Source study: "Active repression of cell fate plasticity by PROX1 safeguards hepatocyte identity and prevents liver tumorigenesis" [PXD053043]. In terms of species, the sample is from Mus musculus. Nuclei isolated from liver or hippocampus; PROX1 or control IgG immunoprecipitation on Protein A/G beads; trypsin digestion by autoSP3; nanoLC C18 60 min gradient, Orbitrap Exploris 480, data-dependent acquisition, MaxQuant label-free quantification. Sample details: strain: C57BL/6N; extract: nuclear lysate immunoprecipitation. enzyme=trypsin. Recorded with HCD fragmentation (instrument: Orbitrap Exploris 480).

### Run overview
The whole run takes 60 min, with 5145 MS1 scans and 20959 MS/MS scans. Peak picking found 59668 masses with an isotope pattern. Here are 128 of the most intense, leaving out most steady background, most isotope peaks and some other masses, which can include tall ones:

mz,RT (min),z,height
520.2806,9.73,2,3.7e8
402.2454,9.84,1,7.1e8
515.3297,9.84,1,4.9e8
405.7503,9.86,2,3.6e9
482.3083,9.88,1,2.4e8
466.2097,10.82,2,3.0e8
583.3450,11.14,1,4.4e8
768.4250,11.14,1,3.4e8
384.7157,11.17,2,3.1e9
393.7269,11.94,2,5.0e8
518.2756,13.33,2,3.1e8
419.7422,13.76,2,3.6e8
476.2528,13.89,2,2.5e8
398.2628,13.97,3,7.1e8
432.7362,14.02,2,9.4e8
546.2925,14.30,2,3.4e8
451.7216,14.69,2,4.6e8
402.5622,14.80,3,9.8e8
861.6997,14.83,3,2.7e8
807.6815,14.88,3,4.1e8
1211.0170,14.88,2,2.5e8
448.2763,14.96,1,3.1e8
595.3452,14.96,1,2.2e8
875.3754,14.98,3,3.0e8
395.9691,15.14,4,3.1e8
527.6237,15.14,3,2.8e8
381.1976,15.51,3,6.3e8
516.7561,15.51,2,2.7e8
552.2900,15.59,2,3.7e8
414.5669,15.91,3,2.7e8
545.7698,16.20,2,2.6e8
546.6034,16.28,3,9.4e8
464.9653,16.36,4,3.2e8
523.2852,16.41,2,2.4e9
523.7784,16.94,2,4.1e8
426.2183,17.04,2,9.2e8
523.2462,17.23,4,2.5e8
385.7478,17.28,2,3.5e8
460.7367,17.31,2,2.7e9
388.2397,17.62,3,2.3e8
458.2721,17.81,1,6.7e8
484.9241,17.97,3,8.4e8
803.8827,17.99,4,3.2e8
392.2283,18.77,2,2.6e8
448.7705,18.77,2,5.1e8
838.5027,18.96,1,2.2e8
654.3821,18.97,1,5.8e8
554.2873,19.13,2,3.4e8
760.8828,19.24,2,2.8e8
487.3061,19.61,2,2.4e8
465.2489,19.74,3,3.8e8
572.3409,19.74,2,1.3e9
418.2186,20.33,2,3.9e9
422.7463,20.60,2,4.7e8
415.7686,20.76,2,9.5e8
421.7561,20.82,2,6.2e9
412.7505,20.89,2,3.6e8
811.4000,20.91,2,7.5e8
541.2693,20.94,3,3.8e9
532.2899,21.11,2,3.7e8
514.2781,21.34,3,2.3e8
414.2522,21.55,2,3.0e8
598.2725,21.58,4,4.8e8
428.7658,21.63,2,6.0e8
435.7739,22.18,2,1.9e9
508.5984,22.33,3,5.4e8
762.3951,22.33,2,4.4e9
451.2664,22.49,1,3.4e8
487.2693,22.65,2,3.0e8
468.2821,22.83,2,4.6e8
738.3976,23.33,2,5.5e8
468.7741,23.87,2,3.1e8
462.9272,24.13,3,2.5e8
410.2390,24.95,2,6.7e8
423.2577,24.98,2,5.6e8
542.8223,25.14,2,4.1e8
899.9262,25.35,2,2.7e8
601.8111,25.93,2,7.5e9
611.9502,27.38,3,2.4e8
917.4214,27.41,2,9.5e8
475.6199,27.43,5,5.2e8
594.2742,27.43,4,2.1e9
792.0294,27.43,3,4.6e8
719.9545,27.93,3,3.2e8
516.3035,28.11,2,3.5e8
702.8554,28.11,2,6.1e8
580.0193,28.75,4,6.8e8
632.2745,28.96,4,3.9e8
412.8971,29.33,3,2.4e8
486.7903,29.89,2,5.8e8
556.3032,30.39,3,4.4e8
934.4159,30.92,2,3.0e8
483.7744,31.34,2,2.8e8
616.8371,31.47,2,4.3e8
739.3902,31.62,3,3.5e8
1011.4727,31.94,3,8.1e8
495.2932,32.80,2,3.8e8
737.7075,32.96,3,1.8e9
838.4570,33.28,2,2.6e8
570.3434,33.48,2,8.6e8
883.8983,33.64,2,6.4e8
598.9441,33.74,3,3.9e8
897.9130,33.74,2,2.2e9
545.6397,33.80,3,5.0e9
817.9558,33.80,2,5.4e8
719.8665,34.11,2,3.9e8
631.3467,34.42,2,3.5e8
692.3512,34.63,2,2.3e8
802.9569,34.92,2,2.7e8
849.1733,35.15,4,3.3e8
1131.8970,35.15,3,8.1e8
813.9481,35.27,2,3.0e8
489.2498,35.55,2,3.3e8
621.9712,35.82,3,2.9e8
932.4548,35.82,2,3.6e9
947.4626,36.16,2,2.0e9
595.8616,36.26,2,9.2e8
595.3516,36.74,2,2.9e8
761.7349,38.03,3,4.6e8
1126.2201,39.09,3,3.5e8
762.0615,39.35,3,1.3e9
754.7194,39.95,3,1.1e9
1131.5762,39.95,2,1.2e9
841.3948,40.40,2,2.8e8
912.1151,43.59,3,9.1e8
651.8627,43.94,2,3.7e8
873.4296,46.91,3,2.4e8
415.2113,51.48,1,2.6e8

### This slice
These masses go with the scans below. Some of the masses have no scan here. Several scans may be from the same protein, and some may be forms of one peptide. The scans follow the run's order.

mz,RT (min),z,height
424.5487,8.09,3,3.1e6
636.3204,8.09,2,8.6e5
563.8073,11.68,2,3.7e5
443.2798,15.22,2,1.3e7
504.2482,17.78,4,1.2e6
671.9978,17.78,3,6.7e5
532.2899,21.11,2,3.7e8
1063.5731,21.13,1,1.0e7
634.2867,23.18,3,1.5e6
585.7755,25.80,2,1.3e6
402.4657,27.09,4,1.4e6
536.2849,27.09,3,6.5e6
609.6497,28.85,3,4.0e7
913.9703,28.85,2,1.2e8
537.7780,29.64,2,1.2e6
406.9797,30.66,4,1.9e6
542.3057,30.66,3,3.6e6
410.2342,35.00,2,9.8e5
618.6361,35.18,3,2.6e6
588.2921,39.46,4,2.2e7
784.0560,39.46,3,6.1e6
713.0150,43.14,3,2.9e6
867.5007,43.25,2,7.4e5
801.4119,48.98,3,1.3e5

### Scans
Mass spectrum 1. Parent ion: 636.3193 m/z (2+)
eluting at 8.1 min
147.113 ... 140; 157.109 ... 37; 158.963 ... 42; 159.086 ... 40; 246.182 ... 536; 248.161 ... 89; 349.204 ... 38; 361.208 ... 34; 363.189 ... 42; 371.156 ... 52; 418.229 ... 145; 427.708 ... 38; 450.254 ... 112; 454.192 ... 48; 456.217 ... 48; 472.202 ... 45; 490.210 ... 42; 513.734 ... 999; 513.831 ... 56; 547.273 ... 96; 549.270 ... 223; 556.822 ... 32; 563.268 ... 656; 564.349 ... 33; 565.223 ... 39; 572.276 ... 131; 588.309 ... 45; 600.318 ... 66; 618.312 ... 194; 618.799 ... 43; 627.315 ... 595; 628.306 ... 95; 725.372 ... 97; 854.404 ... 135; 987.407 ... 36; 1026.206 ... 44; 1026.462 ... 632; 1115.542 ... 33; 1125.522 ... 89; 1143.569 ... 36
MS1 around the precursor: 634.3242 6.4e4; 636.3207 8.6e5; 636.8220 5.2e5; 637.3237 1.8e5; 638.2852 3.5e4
Peaks accounted for: 147.113 = y1 +K | 246.182 = y2 +V | 361.208 = y3 +D | 418.229 = y4 +G | 547.273 = y5 +E | 1115.542 = y11 | 588.309 = b6 | 725.372 = b7 +H | 363.189 = b7++ | 854.404 = b8 +E | 427.708 = b8++ | 456.217 = b9++ +G | 1026.462 = b10 +D | 513.734 = b10++ | 1125.522 = b11 +V | 563.268 = b11++ | 549.270 = y11-H2O++ | 627.315 = precursor-H2O++
Leading candidate: RSVSASHEGDVK (prob. 99%)
From: Delta(14)-sterol reductase LBR (Lbr, Q3U9G9)

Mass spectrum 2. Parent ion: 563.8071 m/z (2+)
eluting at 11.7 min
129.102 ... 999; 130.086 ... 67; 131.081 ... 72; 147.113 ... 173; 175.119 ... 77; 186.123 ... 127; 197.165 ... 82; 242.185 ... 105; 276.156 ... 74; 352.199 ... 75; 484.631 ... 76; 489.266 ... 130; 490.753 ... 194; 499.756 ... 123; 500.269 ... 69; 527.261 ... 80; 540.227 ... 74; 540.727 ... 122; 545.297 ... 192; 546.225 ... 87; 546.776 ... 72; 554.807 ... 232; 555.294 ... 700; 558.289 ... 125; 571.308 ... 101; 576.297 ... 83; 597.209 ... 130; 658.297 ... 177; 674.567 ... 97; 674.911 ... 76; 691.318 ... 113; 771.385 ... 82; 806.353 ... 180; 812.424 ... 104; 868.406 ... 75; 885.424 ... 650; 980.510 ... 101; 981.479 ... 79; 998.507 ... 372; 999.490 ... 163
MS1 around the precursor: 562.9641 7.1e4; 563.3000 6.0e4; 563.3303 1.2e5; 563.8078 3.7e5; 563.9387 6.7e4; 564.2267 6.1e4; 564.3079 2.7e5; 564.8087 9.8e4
Peaks accounted for: 147.113 = y1 +K | 276.156 = y2 +E | 527.261 = y4 +NH | 658.297 = y5 +M | 771.385 = y6 +I | 885.424 = y7 +N | 998.507 = y8 +I | 499.756 = y8++ | 242.185 = b2 +KI | 980.510 = b8 | 490.753 = b8++ | 129.102 = y1-H2O | 130.086 = y1-NH3 | 868.406 = y7-NH3 | 981.479 = y8-NH3 | 554.807 = precursor-H2O++ | 555.294 = precursor-NH3++
Leading candidate: KINIMNHEK (prob. 99%)
From: Ribosomal biogenesis factor (Rbis, Q0VG62)

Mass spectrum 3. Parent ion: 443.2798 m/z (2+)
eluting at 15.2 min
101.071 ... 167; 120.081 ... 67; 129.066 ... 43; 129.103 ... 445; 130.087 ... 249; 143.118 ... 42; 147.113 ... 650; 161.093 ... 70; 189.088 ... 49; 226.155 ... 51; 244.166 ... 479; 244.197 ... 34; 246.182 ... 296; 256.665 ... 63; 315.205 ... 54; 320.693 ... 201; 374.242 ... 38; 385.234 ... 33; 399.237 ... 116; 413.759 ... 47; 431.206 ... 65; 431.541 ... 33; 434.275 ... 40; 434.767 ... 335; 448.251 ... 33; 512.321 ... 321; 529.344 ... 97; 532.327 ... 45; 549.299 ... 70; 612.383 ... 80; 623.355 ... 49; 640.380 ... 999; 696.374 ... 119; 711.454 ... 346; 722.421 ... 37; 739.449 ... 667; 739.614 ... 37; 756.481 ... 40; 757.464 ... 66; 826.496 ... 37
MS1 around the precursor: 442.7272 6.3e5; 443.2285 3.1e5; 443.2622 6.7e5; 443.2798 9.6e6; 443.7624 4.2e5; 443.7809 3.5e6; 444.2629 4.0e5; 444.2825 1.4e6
Peaks accounted for: 147.113 = y1 +K | 246.182 = y2 +V | 374.242 = y3 +Q | 244.166 = y4++ +L | 399.237 = b3 +REI | 512.321 = b4 +L | 256.665 = b4++ | 640.380 = b5 +Q | 320.693 = b5++ | 739.449 = b6 +V | 129.103 = y1-H2O | 130.087 = y1-NH3 | 623.355 = b5-NH3 | 722.421 = b6-NH3 | 612.383 = a5 | 711.454 = a6 | 434.275 = precursor-H2O++ | 434.767 = precursor-NH3++ | 101.071 = immonium Q
Leading candidate: REILQVK (prob. 98%)
From: Delta(14)-sterol reductase LBR (Lbr, Q3U9G9)

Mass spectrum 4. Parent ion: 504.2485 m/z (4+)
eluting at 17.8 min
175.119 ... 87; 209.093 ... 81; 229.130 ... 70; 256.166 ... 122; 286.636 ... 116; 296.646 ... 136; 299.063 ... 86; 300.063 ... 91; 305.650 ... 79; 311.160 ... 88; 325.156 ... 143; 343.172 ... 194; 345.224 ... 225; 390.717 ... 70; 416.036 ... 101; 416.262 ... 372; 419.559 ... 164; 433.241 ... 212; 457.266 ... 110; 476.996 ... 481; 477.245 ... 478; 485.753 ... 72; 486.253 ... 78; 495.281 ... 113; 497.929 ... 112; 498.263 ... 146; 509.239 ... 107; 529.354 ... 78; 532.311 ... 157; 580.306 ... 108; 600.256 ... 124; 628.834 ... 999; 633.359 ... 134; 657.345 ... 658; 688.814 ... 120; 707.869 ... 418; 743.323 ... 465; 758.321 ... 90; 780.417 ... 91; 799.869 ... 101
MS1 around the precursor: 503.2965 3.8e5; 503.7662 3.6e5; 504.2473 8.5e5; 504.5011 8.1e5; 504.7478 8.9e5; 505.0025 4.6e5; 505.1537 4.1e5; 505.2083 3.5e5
Peaks accounted for: 175.119 = y1 +R | 345.224 = y3 +AV | 416.262 = y4 +A | 580.306 = y10++ | 628.834 = y11++ +P | 419.559 = y11+++ | 657.345 = y12++ +G | 707.869 = y13++ +T | 343.172 = b3 +DRA | 600.256 = b5 +PC[Carbamidomethyl] | 758.321 = b7 +TG | 743.323 = b13++ | 799.869 = b14++ +L | 256.166 = int LAA
Leading candidate: DRAPC[Carbamidomethyl]TGPSREEELAAVR (prob. 99%)
From: Multiple myeloma tumor-associated protein 2 homolog (Mmtag2, Q99LX5)

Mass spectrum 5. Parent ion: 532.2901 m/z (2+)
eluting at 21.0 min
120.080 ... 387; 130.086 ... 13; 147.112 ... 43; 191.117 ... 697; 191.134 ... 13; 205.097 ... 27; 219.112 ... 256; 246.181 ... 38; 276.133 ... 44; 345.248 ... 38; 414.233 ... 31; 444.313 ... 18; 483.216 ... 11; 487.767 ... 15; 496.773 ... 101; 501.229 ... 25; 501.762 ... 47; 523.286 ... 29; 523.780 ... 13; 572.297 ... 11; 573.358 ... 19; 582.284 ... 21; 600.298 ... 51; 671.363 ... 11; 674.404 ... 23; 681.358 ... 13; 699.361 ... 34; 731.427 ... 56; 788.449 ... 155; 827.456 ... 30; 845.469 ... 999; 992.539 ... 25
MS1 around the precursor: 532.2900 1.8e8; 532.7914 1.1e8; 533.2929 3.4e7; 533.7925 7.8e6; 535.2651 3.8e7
Peaks accounted for: 147.112 = y1 +K | 246.181 = y2 +V | 345.248 = y3 +V | 444.313 = y4 +V | 573.358 = y5 +E | 674.404 = y6 +T | 731.427 = y7 +G | 788.449 = y8 +G | 845.469 = y9 +G | 992.539 = y10 +F | 496.773 = y10++ | 219.112 = b2 +AF | 276.133 = b3 +G | 130.086 = y1-NH3 | 827.456 = y9-H2O | 414.233 = y9-H2O++ | 487.767 = y10-H2O++ | 191.117 = a2 | 523.286 = precursor-H2O++ | 523.780 = precursor-NH3++ | 205.097 = int FG | 120.080 = immonium F
Leading candidate: AFGGGTEVVVK (prob. 99%)

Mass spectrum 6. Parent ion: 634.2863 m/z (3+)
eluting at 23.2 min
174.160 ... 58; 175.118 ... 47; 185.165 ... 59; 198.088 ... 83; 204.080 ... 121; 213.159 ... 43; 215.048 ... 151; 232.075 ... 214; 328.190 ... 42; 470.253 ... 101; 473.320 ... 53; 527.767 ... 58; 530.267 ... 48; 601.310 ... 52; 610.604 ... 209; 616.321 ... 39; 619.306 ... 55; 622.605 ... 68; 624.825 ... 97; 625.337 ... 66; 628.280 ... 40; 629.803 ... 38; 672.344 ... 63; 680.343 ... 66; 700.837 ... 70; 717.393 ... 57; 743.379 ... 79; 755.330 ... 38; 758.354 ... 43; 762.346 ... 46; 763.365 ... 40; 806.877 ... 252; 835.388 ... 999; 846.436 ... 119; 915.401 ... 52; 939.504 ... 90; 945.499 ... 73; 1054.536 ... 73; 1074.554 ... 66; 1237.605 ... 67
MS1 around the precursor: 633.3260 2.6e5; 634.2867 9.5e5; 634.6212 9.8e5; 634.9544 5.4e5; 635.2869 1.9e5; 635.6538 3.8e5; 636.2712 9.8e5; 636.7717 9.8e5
Peaks accounted for: 473.320 = y4 | 717.393 = y6 +ED | 846.436 = y7 +E | 945.499 = y8 +V | 1237.605 = y10 +YE | 619.306 = y10++ | 700.837 = y11++ +Y | 758.354 = y12++ +D | 806.877 = y13++ +P | 835.388 = y14++ +G | 915.401 = y15++ +C[Carbamidomethyl] | 610.604 = y15+++ | 232.075 = b2 +AC[Carbamidomethyl] | 204.080 = a2 | 628.280 = precursor-H2O+++
Leading candidate: AC[Carbamidomethyl]GPDYYEVEEDGIRK (prob. 99%)
From: Epidermal growth factor receptor (Egfr, Q01279)

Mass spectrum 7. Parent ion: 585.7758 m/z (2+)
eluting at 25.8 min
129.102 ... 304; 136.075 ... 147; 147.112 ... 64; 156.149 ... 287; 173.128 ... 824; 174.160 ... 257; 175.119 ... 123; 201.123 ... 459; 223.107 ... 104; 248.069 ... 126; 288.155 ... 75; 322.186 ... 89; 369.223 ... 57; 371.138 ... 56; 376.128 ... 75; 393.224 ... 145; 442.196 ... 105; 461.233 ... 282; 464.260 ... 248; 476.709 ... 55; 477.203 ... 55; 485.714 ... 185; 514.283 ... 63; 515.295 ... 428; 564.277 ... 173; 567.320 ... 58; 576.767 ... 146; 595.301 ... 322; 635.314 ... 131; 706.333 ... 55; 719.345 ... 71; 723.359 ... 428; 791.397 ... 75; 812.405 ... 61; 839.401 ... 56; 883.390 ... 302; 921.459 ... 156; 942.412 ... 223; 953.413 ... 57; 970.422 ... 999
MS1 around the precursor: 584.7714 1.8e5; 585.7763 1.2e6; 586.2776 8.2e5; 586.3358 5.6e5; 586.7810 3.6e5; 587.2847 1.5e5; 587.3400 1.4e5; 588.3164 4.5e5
Peaks accounted for: 175.119 = y1 +R | 322.186 = y2 +F | 393.224 = y3 +A | 464.260 = y4 +A | 595.301 = y5 +M | 723.359 = y6 +Q | 883.390 = y7 +C[Carbamidomethyl] | 442.196 = y7++ | 970.422 = y8 +S | 485.714 = y8++ | 201.123 = b2 +SL | 288.155 = b3 +S | 706.333 = y6-NH3 | 476.709 = y8-H2O++ | 477.203 = y8-NH3++ | 173.128 = a2 | 576.767 = precursor-H2O++ | 248.069 = int SC[Carbamidomethyl] | 376.128 = int SC[Carbamidomethyl]Q
Leading candidate: SLSC[Carbamidomethyl]QMAAFR (prob. 99%)
From: Asialoglycoprotein receptor 1 (Asgr1, P34927)

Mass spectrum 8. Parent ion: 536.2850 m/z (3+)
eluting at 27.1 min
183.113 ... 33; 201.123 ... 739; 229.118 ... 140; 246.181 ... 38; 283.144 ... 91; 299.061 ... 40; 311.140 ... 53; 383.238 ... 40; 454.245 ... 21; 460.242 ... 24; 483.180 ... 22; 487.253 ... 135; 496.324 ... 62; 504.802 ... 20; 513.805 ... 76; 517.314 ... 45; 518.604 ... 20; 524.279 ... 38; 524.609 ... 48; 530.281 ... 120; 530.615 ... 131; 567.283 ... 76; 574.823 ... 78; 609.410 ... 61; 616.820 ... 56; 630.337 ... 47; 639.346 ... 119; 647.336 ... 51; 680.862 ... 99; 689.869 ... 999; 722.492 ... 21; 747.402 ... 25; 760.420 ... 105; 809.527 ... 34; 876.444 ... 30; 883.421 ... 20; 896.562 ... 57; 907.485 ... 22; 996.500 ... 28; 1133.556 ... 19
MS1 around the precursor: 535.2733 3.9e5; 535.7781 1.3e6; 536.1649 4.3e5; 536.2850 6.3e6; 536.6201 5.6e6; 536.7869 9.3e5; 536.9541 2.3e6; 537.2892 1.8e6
Peaks accounted for: 246.181 = y2 +VK | 383.238 = y3 +H | 496.324 = y4 +L | 609.410 = y5 +L | 722.492 = y6 +L | 809.527 = y7 +S | 896.562 = y8 +S | 517.314 = y9++ +H | 574.823 = y10++ +D | 639.346 = y11++ +E | 689.869 = y12++ +T | 229.118 = b2 +DL | 630.337 = y11-H2O++ | 680.862 = y12-H2O++ | 201.123 = a2 | 530.281 = precursor-H2O+++ | 530.615 = precursor-NH3+++ | 483.180 = int TEDH
Leading candidate: DLTEDHSSLLLHVK (prob. 99%)
From: Asialoglycoprotein receptor 1 (Asgr1, P34927)

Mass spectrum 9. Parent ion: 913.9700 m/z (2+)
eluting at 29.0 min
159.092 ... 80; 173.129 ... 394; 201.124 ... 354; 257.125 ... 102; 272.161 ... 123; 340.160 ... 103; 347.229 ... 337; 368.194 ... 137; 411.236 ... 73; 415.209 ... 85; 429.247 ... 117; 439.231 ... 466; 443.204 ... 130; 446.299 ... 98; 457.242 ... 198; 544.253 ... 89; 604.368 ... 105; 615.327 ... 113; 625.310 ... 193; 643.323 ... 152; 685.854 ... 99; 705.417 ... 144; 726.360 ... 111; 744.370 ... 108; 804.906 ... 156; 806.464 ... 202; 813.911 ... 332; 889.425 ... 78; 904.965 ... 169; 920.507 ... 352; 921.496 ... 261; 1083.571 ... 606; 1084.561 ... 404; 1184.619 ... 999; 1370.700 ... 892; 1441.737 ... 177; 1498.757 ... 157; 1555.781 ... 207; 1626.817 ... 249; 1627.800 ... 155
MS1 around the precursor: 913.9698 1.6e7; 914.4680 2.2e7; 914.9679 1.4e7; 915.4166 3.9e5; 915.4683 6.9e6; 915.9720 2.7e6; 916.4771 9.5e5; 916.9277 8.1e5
Peaks accounted for: 347.229 = y3 +TVK | 446.299 = y4 +V | 604.368 = y6 +SA | 705.417 = y7 +T | 806.464 = y8 +T | 920.507 = y9 +N | 1083.571 = y10 +Y | 1184.619 = y11 +T | 1370.700 = y12 +W | 685.854 = y12++ | 1441.737 = y13 +A | 1498.757 = y14 +G | 1555.781 = y15 +G | 1626.817 = y16 +A | 813.911 = y16++ | 201.124 = b2 +TV | 272.161 = b3 +A | 457.242 = b6 +GGA | 643.323 = b7 +W | 744.370 = b8 +T | 804.906 = y16-H2O++ | 368.194 = b5-H2O | 439.231 = b6-H2O | 625.310 = b7-H2O | 726.360 = b8-H2O | 889.425 = b9-H2O | 173.129 = a2 | 429.247 = a6 | 615.327 = a7 | 904.965 = precursor-H2O++ | 257.125 = int AGGA | 159.092 = immonium W
Leading candidate: TVAGGAWTYNTTSAVTVK (prob. 99%)
From: Large ribosomal subunit protein eL43 (Rpl37a, P61514)

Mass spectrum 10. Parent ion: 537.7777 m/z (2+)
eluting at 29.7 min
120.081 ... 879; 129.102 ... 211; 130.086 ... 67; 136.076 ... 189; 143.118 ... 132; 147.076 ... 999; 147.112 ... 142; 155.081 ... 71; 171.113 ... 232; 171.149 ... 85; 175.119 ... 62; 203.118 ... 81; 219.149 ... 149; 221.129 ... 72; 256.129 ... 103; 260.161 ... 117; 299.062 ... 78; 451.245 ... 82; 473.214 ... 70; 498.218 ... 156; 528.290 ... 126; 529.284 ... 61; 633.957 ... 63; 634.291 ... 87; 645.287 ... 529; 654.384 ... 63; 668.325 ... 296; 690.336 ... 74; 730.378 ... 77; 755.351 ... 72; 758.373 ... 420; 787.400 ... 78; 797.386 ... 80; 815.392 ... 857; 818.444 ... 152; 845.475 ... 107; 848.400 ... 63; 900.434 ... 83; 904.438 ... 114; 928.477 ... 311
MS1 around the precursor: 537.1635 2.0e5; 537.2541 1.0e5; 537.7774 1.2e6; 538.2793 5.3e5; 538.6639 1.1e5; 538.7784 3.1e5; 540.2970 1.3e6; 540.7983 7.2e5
Peaks accounted for: 147.076 = y2 +GA | 260.161 = y3 +I | 904.438 = y9 | 171.113 = b2 +VA | 668.325 = b7 | 815.392 = b8 +F | 928.477 = b9 +I | 797.386 = b8-H2O | 143.118 = a2 | 787.400 = a8 | 498.218 = int PPSSE | 645.287 = int PPSSEF | 120.081 = immonium F
Leading candidate: VAPPSSEFIGA (prob. 90%)
From: Epidermal growth factor receptor (Egfr, Q01279)

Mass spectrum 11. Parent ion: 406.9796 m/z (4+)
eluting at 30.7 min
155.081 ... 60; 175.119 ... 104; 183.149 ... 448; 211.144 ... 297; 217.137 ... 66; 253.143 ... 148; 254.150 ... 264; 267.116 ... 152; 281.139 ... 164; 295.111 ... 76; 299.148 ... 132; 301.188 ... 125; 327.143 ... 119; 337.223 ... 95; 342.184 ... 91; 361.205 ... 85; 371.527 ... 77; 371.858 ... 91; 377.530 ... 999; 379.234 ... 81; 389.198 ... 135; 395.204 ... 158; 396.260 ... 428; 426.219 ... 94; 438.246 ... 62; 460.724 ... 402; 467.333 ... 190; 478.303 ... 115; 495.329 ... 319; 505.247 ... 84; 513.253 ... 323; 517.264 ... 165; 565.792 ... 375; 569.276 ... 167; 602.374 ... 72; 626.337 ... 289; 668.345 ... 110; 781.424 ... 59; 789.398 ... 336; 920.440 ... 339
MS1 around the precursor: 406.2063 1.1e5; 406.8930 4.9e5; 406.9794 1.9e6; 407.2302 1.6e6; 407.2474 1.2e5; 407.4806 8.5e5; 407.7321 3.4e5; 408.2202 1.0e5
Peaks accounted for: 175.119 = y1 +R | 426.219 = y3 +NH | 513.253 = y4 +S | 626.337 = y5 +L | 789.398 = y6 +Y | 395.204 = y6++ | 920.440 = y7 +M | 460.724 = y7++ | 517.264 = y8++ +I | 565.792 = y9++ +P | 377.530 = y9+++ | 396.260 = b4 | 495.329 = b5 +V | 379.234 = b4-NH3 | 478.303 = b5-NH3 | 467.333 = a5 | 155.081 = int PG | 183.149 = int IP-CO | 211.144 = int IP | 254.150 = int PGV | 267.116 = int MY-CO | 295.111 = int MY | 342.184 = int PIM | 505.247 = int PIMY
Leading candidate: KIPGVPIMYLSNHR (prob. 99%)
From: rRNA-processing protein FCF1 homolog (Fcf1, Q9CTH6)

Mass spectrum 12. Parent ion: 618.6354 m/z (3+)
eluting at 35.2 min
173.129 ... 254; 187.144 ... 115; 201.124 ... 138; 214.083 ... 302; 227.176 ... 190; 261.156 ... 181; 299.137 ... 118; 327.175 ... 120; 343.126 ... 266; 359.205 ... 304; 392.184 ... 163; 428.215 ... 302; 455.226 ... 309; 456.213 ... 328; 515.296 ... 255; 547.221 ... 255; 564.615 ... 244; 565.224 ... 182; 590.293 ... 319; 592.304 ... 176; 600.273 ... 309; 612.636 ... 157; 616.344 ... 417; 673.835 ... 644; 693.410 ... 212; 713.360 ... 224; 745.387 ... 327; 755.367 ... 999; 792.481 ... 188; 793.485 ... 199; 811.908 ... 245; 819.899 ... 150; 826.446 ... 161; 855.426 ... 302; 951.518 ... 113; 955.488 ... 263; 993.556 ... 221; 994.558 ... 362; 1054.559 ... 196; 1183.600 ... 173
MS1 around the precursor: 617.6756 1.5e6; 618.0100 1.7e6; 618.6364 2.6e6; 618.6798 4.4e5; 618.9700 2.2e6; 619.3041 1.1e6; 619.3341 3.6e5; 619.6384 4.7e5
Peaks accounted for: 261.156 = y2 +NK | 600.273 = y5 +SHD | 713.360 = y6 +L | 826.446 = y7 +I | 955.488 = y8 +E | 1054.559 = y9 +V | 1183.600 = y10 +E | 592.304 = y10++ | 673.835 = y11++ +Y | 755.367 = y12++ +Y | 811.908 = y13++ +L | 855.426 = y14++ +S | 214.083 = b3-H2O | 612.636 = precursor-H2O+++ | 173.129 = int SL-CO | 201.124 = int SL | 227.176 = int IL | 392.184 = int YEV
Leading candidate: GSSLYYEVEILSHDNK (prob. 99%)
From: Delta(14)-sterol reductase LBR (Lbr, Q3U9G9)

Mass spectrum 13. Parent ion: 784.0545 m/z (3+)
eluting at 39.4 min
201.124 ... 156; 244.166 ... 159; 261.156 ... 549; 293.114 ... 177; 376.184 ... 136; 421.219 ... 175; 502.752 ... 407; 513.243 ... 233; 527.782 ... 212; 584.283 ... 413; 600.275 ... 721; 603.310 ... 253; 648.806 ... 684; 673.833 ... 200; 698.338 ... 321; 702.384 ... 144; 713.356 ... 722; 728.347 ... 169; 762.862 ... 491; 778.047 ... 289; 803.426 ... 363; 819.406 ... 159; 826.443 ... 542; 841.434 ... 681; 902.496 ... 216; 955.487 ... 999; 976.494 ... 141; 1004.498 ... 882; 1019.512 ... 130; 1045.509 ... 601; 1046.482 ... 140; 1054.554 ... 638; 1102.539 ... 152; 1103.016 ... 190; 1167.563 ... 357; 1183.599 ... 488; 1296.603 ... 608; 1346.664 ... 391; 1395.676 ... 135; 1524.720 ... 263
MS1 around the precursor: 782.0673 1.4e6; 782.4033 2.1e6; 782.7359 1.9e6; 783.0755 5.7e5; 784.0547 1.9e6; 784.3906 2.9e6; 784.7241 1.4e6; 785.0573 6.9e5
Against scan 12, the neutral mass is about 496.26 Da heavier. The peaks in common include scan 12's y2, y5, y6, y7, y8, y9, y10 and y11++.
Peaks accounted for: 261.156 = y2 +NK | 376.184 = y3 +D | 513.243 = y4 +H | 600.275 = y5 +S | 713.356 = y6 +L | 826.443 = y7 +I | 955.487 = y8 +E | 1054.554 = y9 +V | 527.782 = y9++ | 1183.599 = y10 +E | 1346.664 = y11 +Y | 673.833 = y11++ | 728.347 = b7 | 841.434 = b8 +L | 421.219 = b8++ | 1004.498 = b9 +Y | 502.752 = b9++ | 1167.563 = b10 +Y | 584.283 = b10++ | 1296.603 = b11 +E | 648.806 = b11++ | 1395.676 = b12 +V | 698.338 = b12++ | 1524.720 = b13 +E | 762.862 = b13++ | 819.406 = b14++ +I | 1045.509 = b18++ | 778.047 = precursor-H2O+++ | 201.124 = int SL | 293.114 = int YE
Leading candidate: GRWPGSSLYYEVEILSHDNK (prob. 99%)
From: Delta(14)-sterol reductase LBR (Lbr, Q3U9G9)

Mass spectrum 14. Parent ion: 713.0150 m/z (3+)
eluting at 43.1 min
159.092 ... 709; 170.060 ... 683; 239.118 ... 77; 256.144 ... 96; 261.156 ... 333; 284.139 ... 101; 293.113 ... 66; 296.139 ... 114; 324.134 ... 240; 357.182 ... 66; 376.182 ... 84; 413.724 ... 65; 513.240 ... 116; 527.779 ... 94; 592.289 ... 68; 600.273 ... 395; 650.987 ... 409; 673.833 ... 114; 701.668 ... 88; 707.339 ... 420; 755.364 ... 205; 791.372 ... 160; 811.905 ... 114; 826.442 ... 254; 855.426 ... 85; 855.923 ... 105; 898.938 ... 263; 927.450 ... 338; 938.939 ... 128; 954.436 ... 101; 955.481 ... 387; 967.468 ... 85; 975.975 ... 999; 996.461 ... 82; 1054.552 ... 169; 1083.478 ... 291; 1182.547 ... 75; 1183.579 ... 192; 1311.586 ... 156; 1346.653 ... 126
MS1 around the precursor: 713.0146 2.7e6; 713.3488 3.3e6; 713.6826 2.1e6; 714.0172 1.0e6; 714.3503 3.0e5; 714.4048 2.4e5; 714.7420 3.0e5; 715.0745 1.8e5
Against scan 13, the neutral mass is about 213.12 Da lighter. Recurring here: scan 13's y4, y5, y7, y8, y9, y9++, y11 and y11++. Shifted by that mass: that scan's b9 to 791.372 (b7 here), b10 to 954.436 (b8 here), b11 to 1083.478 (b9 here), b12 to 1182.547 (b10 here), b13 to 1311.586 (b11 here).
Peaks accounted for: 261.156 = y2 +NK | 376.182 = y3 +D | 513.240 = y4 +H | 600.273 = y5 +S | 357.182 = y6++ +L | 826.442 = y7 +I | 413.724 = y7++ | 955.481 = y8 +E | 1054.552 = y9 +V | 527.779 = y9++ | 1346.653 = y11 +YE | 673.833 = y11++ | 755.364 = y12++ +Y | 811.905 = y13++ +L | 855.426 = y14++ +S | 898.938 = y15++ +S | 927.450 = y16++ +G | 975.975 = y17++ +P | 650.987 = y17+++ | 284.139 = b2 +WP | 791.372 = b7 | 954.436 = b8 +Y | 1083.478 = b9 +E | 1182.547 = b10 +V | 1311.586 = b11 +E | 938.939 = b16++ | 967.468 = y17-NH3++ | 256.144 = a2 | 707.339 = precursor-NH3+++ | 293.113 = int YE | 159.092 = immonium W | 855.923 = y14++ iso1
Leading candidate: WPGSSLYYEVEILSHDNK (prob. 99%)
From: Delta(14)-sterol reductase LBR (Lbr, Q3U9G9)

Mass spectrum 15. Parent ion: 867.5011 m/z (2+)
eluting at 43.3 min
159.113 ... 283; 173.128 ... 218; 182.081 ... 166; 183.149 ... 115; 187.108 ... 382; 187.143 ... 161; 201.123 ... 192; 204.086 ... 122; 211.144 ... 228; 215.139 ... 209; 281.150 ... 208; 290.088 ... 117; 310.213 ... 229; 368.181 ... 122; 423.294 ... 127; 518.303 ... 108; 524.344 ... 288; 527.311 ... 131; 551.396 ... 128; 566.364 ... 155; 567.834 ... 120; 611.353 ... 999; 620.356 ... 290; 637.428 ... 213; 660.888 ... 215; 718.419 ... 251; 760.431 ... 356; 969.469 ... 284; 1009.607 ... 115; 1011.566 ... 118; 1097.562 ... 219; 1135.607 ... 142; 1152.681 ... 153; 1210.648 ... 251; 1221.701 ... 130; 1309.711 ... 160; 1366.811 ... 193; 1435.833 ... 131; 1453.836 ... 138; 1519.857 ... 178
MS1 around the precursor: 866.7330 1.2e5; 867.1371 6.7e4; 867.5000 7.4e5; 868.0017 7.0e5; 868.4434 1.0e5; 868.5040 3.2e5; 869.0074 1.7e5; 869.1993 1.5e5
Peaks accounted for: 182.081 = y1 +Y | 281.150 = y2 +V | 368.181 = y3 +S | 969.469 = y9 | 1097.562 = y10 +K | 1210.648 = y11 +L | 1309.711 = y12 +V | 1519.857 = y14 +PL | 760.431 = y14++ | 215.139 = b2 +LT | 524.344 = b5 +PLV | 637.428 = b6 +L | 1366.811 = b13 | 1453.836 = b14 +S | 1435.833 = b14-H2O | 718.419 = b14-H2O++ | 187.143 = a2 | 159.113 = int SV-CO | 183.149 = int PL-CO | 187.108 = int SV | 211.144 = int PL | 310.213 = int PLV | 423.294 = int PLVL
Leading candidate: LTPLVLKPFGNSVSVY (prob. 99%)
From: Delta(14)-sterol reductase LBR (Lbr, Q3U9G9)

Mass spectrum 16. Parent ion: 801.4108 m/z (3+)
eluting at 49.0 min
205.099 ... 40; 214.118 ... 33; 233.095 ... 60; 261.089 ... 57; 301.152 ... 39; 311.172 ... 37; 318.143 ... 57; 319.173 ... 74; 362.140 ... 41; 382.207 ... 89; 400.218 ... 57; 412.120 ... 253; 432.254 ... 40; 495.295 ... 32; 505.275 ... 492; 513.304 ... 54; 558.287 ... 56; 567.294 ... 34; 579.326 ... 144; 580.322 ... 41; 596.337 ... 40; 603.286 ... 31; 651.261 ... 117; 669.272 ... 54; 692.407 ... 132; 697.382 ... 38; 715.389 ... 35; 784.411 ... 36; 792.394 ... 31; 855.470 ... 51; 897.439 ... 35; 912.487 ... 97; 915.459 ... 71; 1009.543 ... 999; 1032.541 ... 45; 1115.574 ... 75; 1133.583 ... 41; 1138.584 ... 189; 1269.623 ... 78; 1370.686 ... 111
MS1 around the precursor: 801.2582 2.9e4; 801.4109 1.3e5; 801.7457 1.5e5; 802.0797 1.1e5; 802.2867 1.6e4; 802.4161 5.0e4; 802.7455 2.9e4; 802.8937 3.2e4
Peaks accounted for: 319.173 = y3 +GSR | 432.254 = y4 +L | 579.326 = y5 +F | 692.407 = y6 +L | 855.470 = y7 +Y | 912.487 = y8 +G | 1009.543 = y9 +P | 505.275 = y9++ | 1138.584 = y10 +E | 1269.623 = y11 +M | 1370.686 = y12 +T | 214.118 = b3 +AAA | 301.152 = b4 +S | 400.218 = b5 +V | 513.304 = b6 +L | 715.389 = b8 +TT | 1032.541 = b11 +SMV | 1133.583 = b12 +T | 792.394 = y14-NH3++ | 382.207 = b5-H2O | 495.295 = b6-H2O | 596.337 = b7-H2O | 697.382 = b8-H2O | 784.411 = b9-H2O | 915.459 = b10-H2O | 1115.574 = b12-H2O | 205.099 = int TM-CO | 233.095 = int TM | 261.089 = int ME | 318.143 = int PGY
Leading candidate: AAASVLTTSMVTMEPGYLFLGSR (prob. 99%)
From: Cleavage and polyadenylation specificity factor subunit 1 (Cpsf1, Q9EPU4)

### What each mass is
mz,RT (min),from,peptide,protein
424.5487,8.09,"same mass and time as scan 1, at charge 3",RSVSASHEGDVK,Lbr
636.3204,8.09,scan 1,RSVSASHEGDVK,Lbr
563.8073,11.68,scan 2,KINIMNHEK,Rbis
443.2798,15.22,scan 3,REILQVK,Lbr
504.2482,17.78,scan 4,DRAPC[Carbamidomethyl]TGPSREEELAAVR,Mmtag2
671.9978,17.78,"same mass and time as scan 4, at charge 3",DRAPC[Carbamidomethyl]TGPSREEELAAVR,Mmtag2
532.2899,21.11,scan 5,AFGGGTEVVVK,-
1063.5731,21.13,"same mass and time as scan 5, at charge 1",AFGGGTEVVVK,-
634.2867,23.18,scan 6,AC[Carbamidomethyl]GPDYYEVEEDGIRK,Egfr
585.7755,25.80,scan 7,SLSC[Carbamidomethyl]QMAAFR,Asgr1
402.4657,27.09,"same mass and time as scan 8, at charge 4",DLTEDHSSLLLHVK,Asgr1
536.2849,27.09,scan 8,DLTEDHSSLLLHVK,Asgr1
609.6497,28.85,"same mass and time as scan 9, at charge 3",TVAGGAWTYNTTSAVTVK,Rpl37a
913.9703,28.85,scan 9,TVAGGAWTYNTTSAVTVK,Rpl37a
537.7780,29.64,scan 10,VAPPSSEFIGA,Egfr
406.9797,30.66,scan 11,KIPGVPIMYLSNHR,Fcf1
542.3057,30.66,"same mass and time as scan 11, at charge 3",KIPGVPIMYLSNHR,Fcf1
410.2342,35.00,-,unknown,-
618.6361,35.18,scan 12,GSSLYYEVEILSHDNK,Lbr
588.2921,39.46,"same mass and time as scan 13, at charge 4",GRWPGSSLYYEVEILSHDNK,Lbr
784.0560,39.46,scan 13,GRWPGSSLYYEVEILSHDNK,Lbr
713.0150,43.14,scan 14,WPGSSLYYEVEILSHDNK,Lbr
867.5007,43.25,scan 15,LTPLVLKPFGNSVSVY,Lbr
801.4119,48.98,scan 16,AAASVLTTSMVTMEPGYLFLGSR,Cpsf1

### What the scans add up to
- Scans 1, 3, 12, 13, 14 and 15: 6 peptides of Delta(14)-sterol reductase LBR (Lbr, Q3U9G9). These scans cover residues 14-33, 100-111 and 120-142 of its 626 residues.
- Scans 6 and 10: 2 peptides of Epidermal growth factor receptor (Egfr, Q01279). These scans cover residues 310-325 and 1200-1210 of its 1210 residues.
- Scans 7 and 8: 2 peptides of Asialoglycoprotein receptor 1 (Asgr1, P34927). These scans cover residues 114-127 and 135-144 of its 284 residues.